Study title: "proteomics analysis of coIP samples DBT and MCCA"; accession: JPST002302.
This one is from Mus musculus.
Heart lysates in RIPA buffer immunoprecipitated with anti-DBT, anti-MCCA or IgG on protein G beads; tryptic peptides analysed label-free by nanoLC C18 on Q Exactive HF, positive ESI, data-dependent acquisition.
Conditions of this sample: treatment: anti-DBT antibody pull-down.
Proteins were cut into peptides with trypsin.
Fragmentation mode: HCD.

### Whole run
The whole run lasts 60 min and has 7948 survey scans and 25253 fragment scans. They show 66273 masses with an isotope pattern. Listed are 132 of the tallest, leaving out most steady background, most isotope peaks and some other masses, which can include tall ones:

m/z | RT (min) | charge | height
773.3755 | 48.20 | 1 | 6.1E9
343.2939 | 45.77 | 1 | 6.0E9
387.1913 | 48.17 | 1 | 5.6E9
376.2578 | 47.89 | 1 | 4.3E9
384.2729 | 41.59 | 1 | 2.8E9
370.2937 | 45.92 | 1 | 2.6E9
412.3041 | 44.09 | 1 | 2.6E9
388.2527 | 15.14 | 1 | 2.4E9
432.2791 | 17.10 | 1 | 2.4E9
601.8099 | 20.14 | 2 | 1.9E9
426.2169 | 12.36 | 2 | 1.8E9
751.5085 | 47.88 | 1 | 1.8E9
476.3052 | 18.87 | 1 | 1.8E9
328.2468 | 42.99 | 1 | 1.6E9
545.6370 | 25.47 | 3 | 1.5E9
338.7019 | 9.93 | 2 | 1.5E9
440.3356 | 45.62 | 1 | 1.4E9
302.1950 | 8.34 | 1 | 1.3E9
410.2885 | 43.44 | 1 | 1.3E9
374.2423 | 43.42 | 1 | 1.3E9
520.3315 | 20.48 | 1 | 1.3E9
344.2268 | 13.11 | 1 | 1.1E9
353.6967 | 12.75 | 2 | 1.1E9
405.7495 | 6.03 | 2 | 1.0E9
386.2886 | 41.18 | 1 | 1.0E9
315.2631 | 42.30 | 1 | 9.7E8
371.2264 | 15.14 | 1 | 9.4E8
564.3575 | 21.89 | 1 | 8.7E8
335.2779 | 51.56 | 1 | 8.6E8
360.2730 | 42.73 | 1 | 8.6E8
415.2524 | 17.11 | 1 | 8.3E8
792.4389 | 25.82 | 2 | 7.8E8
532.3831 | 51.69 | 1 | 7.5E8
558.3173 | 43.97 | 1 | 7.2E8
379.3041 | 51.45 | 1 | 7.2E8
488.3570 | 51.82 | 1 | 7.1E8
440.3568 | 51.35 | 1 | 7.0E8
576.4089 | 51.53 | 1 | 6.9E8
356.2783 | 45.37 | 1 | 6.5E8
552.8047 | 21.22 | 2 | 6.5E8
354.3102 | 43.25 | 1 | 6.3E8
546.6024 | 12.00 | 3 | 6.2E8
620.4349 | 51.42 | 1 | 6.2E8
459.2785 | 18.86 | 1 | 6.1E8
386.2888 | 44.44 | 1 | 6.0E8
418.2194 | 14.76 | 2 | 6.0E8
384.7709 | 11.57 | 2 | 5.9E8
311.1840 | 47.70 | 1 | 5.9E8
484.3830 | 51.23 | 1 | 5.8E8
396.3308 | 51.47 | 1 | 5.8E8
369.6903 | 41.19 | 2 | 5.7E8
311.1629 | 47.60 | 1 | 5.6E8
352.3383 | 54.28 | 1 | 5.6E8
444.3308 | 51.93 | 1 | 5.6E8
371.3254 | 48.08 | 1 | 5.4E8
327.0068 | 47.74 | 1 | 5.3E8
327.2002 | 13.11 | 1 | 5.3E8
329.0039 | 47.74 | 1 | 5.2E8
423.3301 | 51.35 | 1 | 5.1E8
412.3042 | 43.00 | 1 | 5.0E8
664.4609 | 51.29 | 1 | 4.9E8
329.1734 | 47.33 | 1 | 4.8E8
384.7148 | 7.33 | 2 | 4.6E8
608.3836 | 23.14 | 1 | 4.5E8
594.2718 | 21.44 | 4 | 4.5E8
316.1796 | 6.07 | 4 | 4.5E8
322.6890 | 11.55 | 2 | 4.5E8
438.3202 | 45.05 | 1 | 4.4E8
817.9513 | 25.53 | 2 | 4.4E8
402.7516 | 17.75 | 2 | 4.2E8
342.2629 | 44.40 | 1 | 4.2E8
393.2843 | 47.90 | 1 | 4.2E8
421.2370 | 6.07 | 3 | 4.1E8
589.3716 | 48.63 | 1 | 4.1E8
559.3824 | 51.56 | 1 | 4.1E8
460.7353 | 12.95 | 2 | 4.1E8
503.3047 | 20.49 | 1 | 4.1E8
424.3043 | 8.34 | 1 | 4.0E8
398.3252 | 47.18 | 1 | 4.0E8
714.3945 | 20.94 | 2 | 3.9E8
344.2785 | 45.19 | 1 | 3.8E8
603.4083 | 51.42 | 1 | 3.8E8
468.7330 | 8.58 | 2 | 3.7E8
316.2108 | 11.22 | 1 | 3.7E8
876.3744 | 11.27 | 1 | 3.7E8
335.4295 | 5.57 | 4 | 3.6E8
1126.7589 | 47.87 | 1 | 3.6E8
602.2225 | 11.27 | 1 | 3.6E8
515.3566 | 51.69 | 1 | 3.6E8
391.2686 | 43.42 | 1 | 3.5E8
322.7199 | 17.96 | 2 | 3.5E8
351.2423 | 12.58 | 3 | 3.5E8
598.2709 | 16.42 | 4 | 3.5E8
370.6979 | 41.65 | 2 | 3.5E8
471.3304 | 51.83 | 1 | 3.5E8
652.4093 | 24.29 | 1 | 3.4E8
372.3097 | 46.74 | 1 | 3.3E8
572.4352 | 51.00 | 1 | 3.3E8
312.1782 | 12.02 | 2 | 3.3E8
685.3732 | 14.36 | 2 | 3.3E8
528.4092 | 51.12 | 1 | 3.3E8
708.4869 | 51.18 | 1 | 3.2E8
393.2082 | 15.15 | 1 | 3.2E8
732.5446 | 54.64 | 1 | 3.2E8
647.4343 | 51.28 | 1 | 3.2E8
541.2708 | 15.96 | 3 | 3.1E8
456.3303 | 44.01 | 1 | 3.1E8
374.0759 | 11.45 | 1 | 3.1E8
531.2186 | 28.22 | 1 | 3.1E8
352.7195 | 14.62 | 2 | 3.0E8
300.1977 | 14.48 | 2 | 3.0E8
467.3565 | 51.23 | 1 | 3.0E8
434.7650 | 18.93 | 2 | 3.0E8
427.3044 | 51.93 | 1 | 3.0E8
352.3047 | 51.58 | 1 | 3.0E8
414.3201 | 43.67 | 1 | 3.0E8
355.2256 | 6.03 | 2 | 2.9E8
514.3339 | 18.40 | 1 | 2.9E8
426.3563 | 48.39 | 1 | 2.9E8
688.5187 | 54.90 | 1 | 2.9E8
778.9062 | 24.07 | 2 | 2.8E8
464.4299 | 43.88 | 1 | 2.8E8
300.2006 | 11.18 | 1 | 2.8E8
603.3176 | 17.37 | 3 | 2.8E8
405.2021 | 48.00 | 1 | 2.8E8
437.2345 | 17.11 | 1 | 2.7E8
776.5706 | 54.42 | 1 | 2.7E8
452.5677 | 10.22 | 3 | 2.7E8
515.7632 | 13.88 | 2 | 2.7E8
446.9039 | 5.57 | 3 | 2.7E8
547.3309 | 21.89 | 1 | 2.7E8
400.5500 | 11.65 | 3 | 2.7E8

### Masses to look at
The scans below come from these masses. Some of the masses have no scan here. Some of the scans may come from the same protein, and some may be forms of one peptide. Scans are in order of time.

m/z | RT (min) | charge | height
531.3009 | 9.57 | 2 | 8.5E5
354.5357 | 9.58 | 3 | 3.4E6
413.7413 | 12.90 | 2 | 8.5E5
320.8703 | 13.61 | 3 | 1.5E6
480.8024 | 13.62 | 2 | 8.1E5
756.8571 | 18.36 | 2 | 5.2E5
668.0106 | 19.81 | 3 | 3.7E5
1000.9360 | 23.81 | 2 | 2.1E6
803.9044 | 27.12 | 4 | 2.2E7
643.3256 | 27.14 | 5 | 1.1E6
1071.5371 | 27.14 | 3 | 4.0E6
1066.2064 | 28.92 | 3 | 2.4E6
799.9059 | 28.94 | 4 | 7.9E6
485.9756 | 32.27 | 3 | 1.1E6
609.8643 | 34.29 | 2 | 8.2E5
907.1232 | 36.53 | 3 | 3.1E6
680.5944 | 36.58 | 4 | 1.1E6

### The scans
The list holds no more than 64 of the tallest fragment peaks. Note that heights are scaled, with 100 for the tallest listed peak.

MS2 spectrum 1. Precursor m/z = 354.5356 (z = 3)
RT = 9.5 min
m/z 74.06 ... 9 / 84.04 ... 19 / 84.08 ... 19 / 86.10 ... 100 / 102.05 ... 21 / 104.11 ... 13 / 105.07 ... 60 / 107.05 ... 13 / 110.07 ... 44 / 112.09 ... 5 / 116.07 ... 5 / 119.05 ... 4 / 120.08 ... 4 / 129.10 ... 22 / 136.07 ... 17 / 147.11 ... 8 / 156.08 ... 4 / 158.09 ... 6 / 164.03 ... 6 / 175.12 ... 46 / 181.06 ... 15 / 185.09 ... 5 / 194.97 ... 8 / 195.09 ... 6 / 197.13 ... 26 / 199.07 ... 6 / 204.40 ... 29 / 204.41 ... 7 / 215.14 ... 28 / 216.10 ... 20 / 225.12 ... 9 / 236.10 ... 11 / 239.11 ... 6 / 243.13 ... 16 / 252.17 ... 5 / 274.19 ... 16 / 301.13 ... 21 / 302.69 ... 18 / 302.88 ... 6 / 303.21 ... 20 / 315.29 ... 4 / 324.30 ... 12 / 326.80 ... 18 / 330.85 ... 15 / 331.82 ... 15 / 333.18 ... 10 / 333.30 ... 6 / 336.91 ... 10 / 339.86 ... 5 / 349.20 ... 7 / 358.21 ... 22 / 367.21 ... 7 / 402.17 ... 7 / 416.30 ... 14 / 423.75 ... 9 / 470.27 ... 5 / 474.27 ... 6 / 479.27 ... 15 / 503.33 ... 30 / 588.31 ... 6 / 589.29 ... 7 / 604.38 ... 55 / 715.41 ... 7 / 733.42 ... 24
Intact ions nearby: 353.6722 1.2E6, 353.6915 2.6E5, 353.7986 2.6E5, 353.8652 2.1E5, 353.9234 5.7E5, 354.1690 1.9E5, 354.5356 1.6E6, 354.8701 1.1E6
Fragment ions: y1 +R = 175.12, y2 +K = 303.21, y3 +L = 416.30, y4 +S = 503.33, y4++ = 252.17, y5 +T = 604.38, y5++ = 302.69, y6 +E = 733.42, y6++ = 367.21, y7++ +L = 423.75, b2 +SQ = 216.10, y1-NH3 = 158.09, y6-H2O = 715.41, y6-H2O++ = 358.21, y8-NH3++ = 479.27, b2-NH3 = 199.07, Imm-T = 74.06, Imm-E-H2O = 84.04, Imm-K-NH3 = 84.08, Imm-L/I = 86.10, Imm-E = 102.05, Imm-R-NH3 = 112.09
Peptide call: SQLETSLKR (99%)
Protein: Aflatoxin B1 aldehyde reductase member 2 (Akr7a2, Q8CG76)

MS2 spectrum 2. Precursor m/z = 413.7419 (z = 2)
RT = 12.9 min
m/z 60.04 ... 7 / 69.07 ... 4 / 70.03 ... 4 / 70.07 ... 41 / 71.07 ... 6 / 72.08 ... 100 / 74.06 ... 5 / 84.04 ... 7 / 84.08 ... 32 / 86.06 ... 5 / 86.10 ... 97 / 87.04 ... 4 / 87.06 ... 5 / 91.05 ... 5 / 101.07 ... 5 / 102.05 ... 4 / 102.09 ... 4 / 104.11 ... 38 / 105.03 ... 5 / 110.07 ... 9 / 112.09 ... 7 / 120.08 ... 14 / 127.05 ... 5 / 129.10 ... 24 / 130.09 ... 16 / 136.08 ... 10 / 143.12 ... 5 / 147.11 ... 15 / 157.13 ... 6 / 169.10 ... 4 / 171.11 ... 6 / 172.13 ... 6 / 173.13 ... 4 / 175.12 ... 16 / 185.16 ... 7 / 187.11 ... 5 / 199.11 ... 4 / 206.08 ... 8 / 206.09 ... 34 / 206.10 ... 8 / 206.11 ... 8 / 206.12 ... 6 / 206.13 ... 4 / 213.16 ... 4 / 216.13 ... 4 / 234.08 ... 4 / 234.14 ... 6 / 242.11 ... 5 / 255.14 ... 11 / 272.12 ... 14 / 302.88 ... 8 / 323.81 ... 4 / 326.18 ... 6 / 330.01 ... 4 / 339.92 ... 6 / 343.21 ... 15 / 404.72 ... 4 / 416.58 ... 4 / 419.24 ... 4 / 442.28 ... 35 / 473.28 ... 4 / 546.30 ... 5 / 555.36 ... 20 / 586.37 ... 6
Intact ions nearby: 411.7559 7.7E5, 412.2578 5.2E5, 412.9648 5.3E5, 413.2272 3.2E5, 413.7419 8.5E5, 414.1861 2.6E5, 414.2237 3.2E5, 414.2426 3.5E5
Fragment ions: y1 +R = 175.12, y3 +AP = 343.21, y4 +V = 442.28, y5 +L = 555.36, b3 +GDV = 272.12, y2-NH3 = 255.14, y3-NH3 = 326.18, int. VA-CO = 143.12, int. AP = 169.10, int. VA = 171.11, int. VL-CO = 185.16, int. VL = 213.16, Imm-P = 70.07, Imm-V = 72.08, Imm-L/I = 86.10, Imm-R-NH3 = 112.09
Peptide call: GDVLVAPR (95%)
Protein: Mitochondrial tRNA-specific 2-thiouridylase 1 (Trmu, Q9DAT5)

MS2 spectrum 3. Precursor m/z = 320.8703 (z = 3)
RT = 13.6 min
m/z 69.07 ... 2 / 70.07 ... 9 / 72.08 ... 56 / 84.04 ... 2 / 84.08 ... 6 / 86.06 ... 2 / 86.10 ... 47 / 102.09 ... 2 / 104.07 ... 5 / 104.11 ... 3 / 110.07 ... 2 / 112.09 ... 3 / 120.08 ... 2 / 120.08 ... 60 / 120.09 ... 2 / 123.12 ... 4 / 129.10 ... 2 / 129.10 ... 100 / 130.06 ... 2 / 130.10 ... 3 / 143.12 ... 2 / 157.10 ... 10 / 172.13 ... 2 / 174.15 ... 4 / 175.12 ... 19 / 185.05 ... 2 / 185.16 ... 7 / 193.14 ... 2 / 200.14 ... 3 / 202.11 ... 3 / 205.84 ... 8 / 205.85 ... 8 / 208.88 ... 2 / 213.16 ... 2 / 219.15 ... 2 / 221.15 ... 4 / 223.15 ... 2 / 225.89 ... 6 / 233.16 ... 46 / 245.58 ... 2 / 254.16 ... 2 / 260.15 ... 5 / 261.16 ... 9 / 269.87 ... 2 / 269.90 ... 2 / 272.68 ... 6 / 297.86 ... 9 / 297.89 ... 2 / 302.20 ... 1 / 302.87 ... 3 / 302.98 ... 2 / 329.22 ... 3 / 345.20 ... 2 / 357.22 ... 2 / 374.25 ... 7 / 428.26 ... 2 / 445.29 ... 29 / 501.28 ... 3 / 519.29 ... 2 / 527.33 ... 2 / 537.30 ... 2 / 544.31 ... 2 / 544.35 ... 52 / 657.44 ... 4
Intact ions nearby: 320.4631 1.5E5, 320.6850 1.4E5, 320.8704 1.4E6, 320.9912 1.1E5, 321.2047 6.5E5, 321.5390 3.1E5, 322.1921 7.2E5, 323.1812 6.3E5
Fragment ions: y1 +R = 175.12, y3 +AK = 374.25, y4 +A = 445.29, y4++ = 223.15, y5 +V = 544.35, y5++ = 272.68, y6 +I = 657.44, y6++ = 329.22, b2 +GV = 157.10, y3-NH3 = 357.22, y4-NH3 = 428.26, y5-NH3 = 527.33, a2 = 129.10, int. IV-CO = 185.16, int. AK = 200.14, int. IV = 213.16, int. FI-CO = 233.16, int. FI = 261.16, Imm-V = 72.08, Imm-K-NH3 = 84.08, Imm-L/I = 86.10, Imm-R-NH3 = 112.09, Imm-F = 120.08
Peptide call: GVFIVAAKR (99%)
Protein: 3-ketoacyl-CoA thiolase, mitochondrial (Acaa2, Q8BWT1)

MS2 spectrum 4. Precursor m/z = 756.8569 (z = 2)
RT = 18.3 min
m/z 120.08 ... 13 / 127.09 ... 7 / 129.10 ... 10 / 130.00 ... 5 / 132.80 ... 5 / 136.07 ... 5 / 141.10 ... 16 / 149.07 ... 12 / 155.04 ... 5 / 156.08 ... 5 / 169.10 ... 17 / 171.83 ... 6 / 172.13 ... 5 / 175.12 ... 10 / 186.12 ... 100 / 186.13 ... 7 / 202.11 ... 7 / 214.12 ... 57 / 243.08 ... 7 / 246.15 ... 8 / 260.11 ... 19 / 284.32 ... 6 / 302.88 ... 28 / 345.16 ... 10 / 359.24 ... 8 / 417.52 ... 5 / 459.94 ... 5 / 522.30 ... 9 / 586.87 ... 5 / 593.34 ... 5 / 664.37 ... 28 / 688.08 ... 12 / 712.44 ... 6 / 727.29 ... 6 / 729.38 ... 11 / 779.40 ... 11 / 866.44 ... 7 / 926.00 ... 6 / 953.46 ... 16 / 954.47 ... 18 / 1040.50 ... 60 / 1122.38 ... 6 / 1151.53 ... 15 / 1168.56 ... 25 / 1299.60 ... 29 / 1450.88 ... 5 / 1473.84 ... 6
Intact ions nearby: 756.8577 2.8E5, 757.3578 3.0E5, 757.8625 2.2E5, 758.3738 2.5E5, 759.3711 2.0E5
Fragment ions: y1 +R = 175.12, y2 +A = 246.15, y3 +L = 359.24, y4 +Y = 522.30, y5 +A = 593.34, y6 +A = 664.37, y7 +D = 779.40, y8 +S = 866.44, y9 +S = 953.46, y10 +S = 1040.50, y11 +Q = 1168.56, y12 +M = 1299.60, b2 +NV = 214.12, b3 +M = 345.16, y11-NH3 = 1151.53, a2 = 186.12, int. MQ = 260.11, Imm-Y = 136.07, y9 isotope = 954.47
Peptide call: NVMQSSSDAAYLAR (99%)
Protein: 3-ketoacyl-CoA thiolase, mitochondrial (Acaa2, Q8BWT1)

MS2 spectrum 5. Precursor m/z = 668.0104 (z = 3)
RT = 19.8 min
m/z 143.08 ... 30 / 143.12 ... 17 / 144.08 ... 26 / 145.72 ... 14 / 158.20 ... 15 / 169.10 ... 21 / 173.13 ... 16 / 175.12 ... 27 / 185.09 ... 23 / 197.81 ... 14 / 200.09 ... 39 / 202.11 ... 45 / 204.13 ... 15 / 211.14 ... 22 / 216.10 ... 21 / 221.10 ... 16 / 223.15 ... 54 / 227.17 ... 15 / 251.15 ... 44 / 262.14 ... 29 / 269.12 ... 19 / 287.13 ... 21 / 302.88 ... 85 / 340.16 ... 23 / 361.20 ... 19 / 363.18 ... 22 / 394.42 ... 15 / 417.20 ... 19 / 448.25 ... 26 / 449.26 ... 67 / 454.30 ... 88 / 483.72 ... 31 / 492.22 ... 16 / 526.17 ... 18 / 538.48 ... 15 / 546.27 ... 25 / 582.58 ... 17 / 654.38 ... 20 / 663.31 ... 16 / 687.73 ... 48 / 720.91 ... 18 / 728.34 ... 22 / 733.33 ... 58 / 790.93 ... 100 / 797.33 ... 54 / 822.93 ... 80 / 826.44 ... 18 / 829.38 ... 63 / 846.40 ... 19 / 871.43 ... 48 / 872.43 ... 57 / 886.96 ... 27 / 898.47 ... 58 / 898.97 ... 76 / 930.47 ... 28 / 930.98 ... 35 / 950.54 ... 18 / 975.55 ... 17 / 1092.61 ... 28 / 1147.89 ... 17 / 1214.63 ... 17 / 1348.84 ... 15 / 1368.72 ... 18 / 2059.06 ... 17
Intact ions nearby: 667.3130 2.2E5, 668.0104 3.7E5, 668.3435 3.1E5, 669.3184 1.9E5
Fragment ions: y1 +R = 175.12, y3 +MG = 363.18, y4 +E = 492.22, y7 +GTM[Oxidation] = 797.33, y15++ = 822.93, y17++ +GA = 886.96, y18++ +S = 930.47, b2 +AA = 143.08, b4 +SG = 287.13, b12 = 1092.61, y7-CH4SO = 733.33, y15-CH4SO++ = 790.93, y18-CH4SO++ = 898.47, b4-H2O = 269.12, b5-H2O = 340.16, y18-CH4SO++ isotope = 898.97, y18++ isotope = 930.98
Peptide call: AASGAPLRPATVLGTM[Oxidation]EMGR (90%)
Protein: Aflatoxin B1 aldehyde reductase member 2 (Akr7a2, Q8CG76)

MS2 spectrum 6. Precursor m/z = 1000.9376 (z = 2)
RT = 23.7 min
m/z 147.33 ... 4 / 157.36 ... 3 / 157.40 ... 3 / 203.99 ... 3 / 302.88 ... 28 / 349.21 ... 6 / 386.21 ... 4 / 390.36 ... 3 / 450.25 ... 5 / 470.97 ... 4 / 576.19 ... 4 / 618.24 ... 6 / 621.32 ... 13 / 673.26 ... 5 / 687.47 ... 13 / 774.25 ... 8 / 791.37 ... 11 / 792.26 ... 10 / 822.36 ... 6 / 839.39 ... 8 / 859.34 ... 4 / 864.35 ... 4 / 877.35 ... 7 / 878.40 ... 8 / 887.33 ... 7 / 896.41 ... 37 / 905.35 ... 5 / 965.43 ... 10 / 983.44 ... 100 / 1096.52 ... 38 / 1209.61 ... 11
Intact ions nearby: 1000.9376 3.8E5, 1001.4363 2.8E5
Fragment ions: none
Peptide call: not identified

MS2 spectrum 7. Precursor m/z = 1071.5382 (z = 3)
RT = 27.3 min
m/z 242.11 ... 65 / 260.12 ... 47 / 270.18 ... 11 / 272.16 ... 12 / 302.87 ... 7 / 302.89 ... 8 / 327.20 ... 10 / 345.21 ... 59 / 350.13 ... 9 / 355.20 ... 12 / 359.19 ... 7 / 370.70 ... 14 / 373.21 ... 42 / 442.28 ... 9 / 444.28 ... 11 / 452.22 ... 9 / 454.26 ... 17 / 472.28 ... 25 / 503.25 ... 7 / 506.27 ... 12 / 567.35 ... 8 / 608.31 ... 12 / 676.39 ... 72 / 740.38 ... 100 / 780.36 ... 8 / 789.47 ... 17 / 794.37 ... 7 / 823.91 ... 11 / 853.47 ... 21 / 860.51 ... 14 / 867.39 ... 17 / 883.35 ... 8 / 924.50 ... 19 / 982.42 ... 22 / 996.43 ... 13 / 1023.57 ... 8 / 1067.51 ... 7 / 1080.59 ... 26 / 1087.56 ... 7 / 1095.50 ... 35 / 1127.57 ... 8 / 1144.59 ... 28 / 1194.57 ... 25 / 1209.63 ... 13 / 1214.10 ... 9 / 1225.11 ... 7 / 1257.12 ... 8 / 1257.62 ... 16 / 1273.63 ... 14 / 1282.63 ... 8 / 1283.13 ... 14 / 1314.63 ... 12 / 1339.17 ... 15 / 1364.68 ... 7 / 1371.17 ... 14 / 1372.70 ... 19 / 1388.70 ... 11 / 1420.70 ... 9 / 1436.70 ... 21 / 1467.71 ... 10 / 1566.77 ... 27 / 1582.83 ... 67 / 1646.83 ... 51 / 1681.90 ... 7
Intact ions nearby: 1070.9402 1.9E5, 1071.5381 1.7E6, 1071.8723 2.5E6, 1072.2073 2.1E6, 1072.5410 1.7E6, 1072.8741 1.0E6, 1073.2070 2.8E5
Fragment ions: y4 = 506.27, y6 +PH = 740.38, y6++ = 370.70, y7 +L = 853.47, y8 +A = 924.50, y9 +Y = 1087.56, y10 +G = 1144.59, y11 +E = 1273.63, y12 +Y = 1436.70, y14 +PI = 1646.83, y14++ = 823.91, y20++ = 1127.57, y23++ +SGD = 1257.12, y24++ +D = 1314.63, y25++ +L = 1371.17, y26++ +V = 1420.70, b3 +TTG = 260.12, b4 +I = 373.21, b5 +V = 472.28, b15 = 1467.71, b16 +V = 1566.77, y4-CH4SO = 442.28, y6-CH4SO = 676.39, y7-CH4SO = 789.47, y8-CH4SO = 860.51, y9-CH4SO = 1023.57, y10-CH4SO = 1080.59, y11-CH4SO = 1209.63, y12-CH4SO = 1372.70, y14-CH4SO = 1582.83, y15-CH4SO = 1681.90, y23-CH4SO++ = 1225.11, y24-CH4SO++ = 1282.63, y25-CH4SO++ = 1339.17, y26-CH4SO++ = 1388.70, b3-H2O = 242.11, b4-H2O = 355.20, b5-H2O = 454.26, b6-H2O = 567.35, a4 = 345.21, a5 = 444.28, int. GIV = 270.18, int. TGI = 272.16, int. YEG = 350.13, int. VTHN = 452.22, int. PIYE = 503.25, y23++ isotope = 1257.62, y24-CH4SO++ isotope = 1283.13
Peptide call: TTGIVLDSGDGVTHNVPIYEGYALPHAIM[Oxidation]R (99%)
Protein: Actin, aortic smooth muscle (Acta2, P62737) (or a close relative)

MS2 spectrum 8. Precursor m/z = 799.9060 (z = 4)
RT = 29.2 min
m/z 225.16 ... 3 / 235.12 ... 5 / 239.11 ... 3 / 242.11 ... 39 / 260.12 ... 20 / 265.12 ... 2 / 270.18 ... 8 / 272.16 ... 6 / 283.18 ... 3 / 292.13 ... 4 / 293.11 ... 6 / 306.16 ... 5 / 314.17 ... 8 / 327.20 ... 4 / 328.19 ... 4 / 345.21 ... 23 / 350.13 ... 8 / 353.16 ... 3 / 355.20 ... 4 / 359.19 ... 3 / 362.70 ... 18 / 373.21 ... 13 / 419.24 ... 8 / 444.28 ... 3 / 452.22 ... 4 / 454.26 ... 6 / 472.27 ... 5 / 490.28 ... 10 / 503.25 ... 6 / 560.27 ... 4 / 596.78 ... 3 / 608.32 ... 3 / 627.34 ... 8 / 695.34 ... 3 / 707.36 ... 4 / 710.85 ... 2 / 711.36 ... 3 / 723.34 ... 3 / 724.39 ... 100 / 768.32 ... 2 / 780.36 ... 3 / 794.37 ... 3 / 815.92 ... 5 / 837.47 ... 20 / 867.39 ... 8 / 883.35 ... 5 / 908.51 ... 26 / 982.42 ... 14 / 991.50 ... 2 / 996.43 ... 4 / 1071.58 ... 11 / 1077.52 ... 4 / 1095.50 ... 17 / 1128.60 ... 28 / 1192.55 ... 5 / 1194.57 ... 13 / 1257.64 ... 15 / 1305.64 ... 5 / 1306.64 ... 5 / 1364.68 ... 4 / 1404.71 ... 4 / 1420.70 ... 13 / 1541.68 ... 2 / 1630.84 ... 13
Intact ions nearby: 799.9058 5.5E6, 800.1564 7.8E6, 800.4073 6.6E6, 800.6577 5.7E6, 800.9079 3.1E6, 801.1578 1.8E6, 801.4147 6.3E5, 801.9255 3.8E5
Compared with scan 7, the neutral mass is about 16.00 Da lighter. Recurring here: that scan's b3, b4 and b5. Moved by the same mass, divided by the ion's charge: that scan's y4 to 490.28, y6 to 724.39, y6++ to 362.70, y7 to 837.47, y8 to 908.51.
Fragment ions: y2 +MR = 306.16, y3 +I = 419.24, y4 +A = 490.28, y5 +H = 627.34, y5++ = 314.17, y6 +P = 724.39, y6++ = 362.70, y7 +L = 837.47, y8 +A = 908.51, y9 +Y = 1071.58, y10 +G = 1128.60, y11 +E = 1257.64, y12 +Y = 1420.70, y12++ = 710.85, y14 +PI = 1630.84, y14++ = 815.92, y24++ = 1306.64, b3 +TTG = 260.12, b4 +I = 373.21, b5 +V = 472.27, y6-NH3 = 707.36, b3-H2O = 242.11, b4-H2O = 355.20, b5-H2O = 454.26, a4 = 345.21, a5 = 444.28, int. PH = 235.12, int. TH = 239.11, int. YE-CO = 265.12, int. GIV = 270.18, int. TGI = 272.16, int. GYA = 292.13, int. YE = 293.11, int. VLD = 328.19, int. YEG = 350.13, int. THN = 353.16, int. VTHN = 452.22, int. PIYE = 503.25, int. PIYEG = 560.27, int. PIYEGY = 723.34, y12++ isotope = 711.36
Peptide call: TTGIVLDSGDGVTHNVPIYEGYALPHAIMR (99%)
Protein: Actin, aortic smooth muscle (Acta2, P62737) (or a close relative)

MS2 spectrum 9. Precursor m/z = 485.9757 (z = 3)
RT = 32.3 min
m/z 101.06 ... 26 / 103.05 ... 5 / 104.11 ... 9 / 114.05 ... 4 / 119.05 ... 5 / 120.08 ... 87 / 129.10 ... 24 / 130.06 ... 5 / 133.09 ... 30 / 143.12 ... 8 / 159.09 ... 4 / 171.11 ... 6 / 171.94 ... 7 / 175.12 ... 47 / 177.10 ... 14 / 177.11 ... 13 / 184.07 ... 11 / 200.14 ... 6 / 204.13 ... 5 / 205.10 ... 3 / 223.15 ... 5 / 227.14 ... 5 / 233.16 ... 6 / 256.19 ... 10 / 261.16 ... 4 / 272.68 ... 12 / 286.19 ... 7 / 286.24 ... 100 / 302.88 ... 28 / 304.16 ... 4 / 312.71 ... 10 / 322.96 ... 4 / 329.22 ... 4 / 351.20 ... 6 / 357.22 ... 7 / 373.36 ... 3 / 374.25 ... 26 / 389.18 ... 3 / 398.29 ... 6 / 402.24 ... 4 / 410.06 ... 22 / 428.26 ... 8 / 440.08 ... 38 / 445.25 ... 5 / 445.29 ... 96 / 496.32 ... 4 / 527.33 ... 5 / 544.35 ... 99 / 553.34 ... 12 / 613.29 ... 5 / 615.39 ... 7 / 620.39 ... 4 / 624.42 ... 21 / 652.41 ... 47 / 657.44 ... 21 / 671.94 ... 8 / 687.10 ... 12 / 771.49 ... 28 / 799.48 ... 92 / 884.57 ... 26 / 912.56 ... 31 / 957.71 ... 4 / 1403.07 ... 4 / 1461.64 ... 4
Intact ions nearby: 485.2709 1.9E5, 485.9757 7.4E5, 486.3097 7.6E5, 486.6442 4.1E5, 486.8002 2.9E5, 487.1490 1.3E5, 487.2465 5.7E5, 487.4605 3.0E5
Against scan 3, the neutral mass is about 495.32 Da heavier. Shared peaks include that scan's y1, y3, y4, y4++, y5, y5++, y6 and y6++. Shifted by that mass: that scan's b2 to 652.41 (b6 here).
Fragment ions: y1 +R = 175.12, y3 +AK = 374.25, y4 +A = 445.29, y4++ = 223.15, y5 +V = 544.35, y5++ = 272.68, y6 +I = 657.44, y6++ = 329.22, y11++ = 615.39, y12++ +L = 671.94, b1 +[Acetyl]-A = 114.05, b2 +L = 227.14, b4 +LR = 496.32, b5 +G = 553.34, b6 +V = 652.41, b7 +F = 799.48, b8 +I = 912.56, y2-NH3 = 286.19, y3-NH3 = 357.22, y4-NH3 = 428.26, y5-NH3 = 527.33, a6 = 624.42, a7 = 771.49, a8 = 884.57, int. VA-CO = 143.12, int. VA = 171.11, int. AK = 200.14, int. FI-CO = 233.16, int. FI = 261.16, int. GVF = 304.16, Imm-F = 120.08
Peptide call: [Acetyl]-ALLRGVFIVAAKR (99%)
Protein: 3-ketoacyl-CoA thiolase, mitochondrial (Acaa2, Q8BWT1)

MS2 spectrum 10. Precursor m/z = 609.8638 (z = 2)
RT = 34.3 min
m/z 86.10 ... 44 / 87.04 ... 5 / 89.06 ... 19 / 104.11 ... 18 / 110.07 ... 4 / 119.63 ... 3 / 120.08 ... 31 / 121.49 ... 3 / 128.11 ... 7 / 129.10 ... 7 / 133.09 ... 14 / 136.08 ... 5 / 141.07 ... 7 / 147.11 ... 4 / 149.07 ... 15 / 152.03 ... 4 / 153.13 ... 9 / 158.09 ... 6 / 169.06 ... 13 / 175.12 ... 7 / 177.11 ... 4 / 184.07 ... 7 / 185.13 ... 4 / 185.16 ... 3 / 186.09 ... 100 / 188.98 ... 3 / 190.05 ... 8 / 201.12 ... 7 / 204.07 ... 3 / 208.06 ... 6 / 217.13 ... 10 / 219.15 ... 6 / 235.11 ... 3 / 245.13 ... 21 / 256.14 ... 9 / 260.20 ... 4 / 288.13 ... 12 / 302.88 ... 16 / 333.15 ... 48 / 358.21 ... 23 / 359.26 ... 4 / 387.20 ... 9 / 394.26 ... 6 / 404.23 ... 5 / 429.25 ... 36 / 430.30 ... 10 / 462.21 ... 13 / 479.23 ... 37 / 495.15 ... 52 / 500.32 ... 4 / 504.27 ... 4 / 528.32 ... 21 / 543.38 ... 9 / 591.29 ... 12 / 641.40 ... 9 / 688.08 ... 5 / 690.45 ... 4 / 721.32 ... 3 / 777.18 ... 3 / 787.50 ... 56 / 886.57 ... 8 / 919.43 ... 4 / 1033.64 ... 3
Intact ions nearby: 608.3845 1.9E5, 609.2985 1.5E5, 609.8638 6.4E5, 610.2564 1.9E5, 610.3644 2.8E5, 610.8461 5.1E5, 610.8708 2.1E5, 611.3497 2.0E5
Fragment ions: y1 +K = 147.11, y2 +L = 260.20, y3 +V = 359.26, y4 +A = 430.30, y5 +I = 543.38, y6 +F = 690.45, y7 +P = 787.50, y7++ = 394.26, y8 +V = 886.57, y9 +F = 1033.64, b2 +AN = 186.09, b3 +F = 333.15, y1-H2O = 129.10, b2-NH3 = 169.06, a2 = 158.09, int. IA = 185.13, int. PF-CO = 217.13, int. PF = 245.13, int. PFI = 358.21, int. PFIA = 429.25, int. PFIAV = 528.32, int. PFIAVL = 641.40, Imm-L/I = 86.10, Imm-F = 120.08
Peptide call: ANFVPFIAVLK (99%)
Protein: AFG1-like ATPase (Afg1l, Q3V384)

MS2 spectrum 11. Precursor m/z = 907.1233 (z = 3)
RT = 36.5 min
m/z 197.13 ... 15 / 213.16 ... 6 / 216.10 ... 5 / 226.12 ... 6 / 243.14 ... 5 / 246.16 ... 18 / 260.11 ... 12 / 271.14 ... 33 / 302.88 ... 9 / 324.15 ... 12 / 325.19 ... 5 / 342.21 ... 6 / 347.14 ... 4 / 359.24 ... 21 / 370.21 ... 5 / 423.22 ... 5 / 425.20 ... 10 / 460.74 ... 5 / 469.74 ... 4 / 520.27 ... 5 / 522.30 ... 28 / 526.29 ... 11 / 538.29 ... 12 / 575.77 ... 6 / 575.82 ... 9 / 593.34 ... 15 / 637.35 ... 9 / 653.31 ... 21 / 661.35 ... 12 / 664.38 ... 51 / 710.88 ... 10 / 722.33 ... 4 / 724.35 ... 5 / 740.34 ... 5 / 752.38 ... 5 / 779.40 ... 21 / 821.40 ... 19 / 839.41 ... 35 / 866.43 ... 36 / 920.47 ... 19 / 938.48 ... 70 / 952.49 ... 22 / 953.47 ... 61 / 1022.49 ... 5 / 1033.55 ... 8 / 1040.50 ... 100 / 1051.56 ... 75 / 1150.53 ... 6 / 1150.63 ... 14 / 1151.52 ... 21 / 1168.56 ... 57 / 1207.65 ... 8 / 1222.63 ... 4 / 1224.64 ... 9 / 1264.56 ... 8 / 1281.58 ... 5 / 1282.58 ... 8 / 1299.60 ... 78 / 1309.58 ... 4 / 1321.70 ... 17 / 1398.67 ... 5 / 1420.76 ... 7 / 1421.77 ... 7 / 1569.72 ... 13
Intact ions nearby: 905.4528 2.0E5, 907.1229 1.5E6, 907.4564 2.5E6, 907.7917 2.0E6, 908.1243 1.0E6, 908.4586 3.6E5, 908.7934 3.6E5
Relative to scan 4, this peptide measures about 1206.65 Da heavier. The peaks in common include that scan's y5, y6, y7, y8, y9, y10, y11 and y12. Shifted by that mass: that scan's b2 to 1420.76 (b14 here).
Fragment ions: y2 +AR = 246.16, y3 +L = 359.24, y4 +Y = 522.30, y5 +A = 593.34, y6 +A = 664.38, y7 +D = 779.40, y8 +S = 866.43, y9 +S = 953.47, y10 +S = 1040.50, y11 +Q = 1168.56, y12 +M = 1299.60, y13 +V = 1398.67, y15 +GN = 1569.72, b2 +VP = 197.13, b4 +PE = 423.22, b6 +TI = 637.35, b7 +D = 752.38, b8 +S = 839.41, b9 +V = 938.48, b10 +I = 1051.56, b11 +V = 1150.63, b12 +G = 1207.65, b13 +N = 1321.70, b14 +V = 1420.76, y3-NH3 = 342.21, y8-NH3++ = 425.20, y10-H2O = 1022.49, y11-NH3 = 1151.52, y11-H2O++ = 575.77, y12-H2O = 1281.58, b8-H2O = 821.40, b9-H2O = 920.47, b10-H2O = 1033.55, int. VI = 213.16, int. QS = 216.10, int. MQ = 260.11, int. VGN = 271.14, int. PPE = 324.15, int. MQS = 347.14, int. VGNV = 370.21, int. PPETI = 538.29, int. PPETID = 653.31, y12-H2O isotope = 1282.58, b14 isotope = 1421.77
Peptide call: VPPETIDSVIVGNVMQSSSDAAYLAR (95%)
Protein: 3-ketoacyl-CoA thiolase, mitochondrial (Acaa2, Q8BWT1)

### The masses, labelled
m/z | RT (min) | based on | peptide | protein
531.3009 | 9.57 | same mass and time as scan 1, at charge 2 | SQLETSLKR | Akr7a2
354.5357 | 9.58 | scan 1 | SQLETSLKR | Akr7a2
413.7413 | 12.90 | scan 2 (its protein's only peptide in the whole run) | GDVLVAPR | Trmu (rests on one peptide)
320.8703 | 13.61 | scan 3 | GVFIVAAKR | Acaa2
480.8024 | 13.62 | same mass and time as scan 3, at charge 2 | GVFIVAAKR | Acaa2
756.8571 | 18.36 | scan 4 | NVMQSSSDAAYLAR | Acaa2
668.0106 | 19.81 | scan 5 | AASGAPLRPATVLGTM[Oxidation]EMGR | Akr7a2
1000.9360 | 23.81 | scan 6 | unknown | -
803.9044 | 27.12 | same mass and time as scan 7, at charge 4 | TTGIVLDSGDGVTHNVPIYEGYALPHAIM[Oxidation]R | Acta2 (or a close relative)
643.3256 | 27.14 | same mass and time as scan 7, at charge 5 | TTGIVLDSGDGVTHNVPIYEGYALPHAIM[Oxidation]R | Acta2 (or a close relative)
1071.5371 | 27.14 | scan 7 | TTGIVLDSGDGVTHNVPIYEGYALPHAIM[Oxidation]R | Acta2 (or a close relative)
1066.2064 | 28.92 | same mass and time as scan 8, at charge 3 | TTGIVLDSGDGVTHNVPIYEGYALPHAIMR | Acta2 (or a close relative)
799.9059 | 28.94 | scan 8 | TTGIVLDSGDGVTHNVPIYEGYALPHAIMR | Acta2 (or a close relative)
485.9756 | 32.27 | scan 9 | [Acetyl]-ALLRGVFIVAAKR | Acaa2
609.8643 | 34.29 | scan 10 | ANFVPFIAVLK | Afg1l
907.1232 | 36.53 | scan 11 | VPPETIDSVIVGNVMQSSSDAAYLAR | Acaa2
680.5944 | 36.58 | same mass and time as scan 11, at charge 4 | VPPETIDSVIVGNVMQSSSDAAYLAR | Acaa2

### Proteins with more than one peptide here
- Scans 1 and 5: 2 peptides of Aflatoxin B1 aldehyde reductase member 2 (Akr7a2, Q8CG76). These scans cover residues 38-57 and 129-137 of its 367 residues.
- Scans 3, 4, 9 and 11: 4 peptides of 3-ketoacyl-CoA thiolase, mitochondrial (Acaa2, Q8BWT1). These scans cover residues 2-14 and 46-71 of its 397 residues.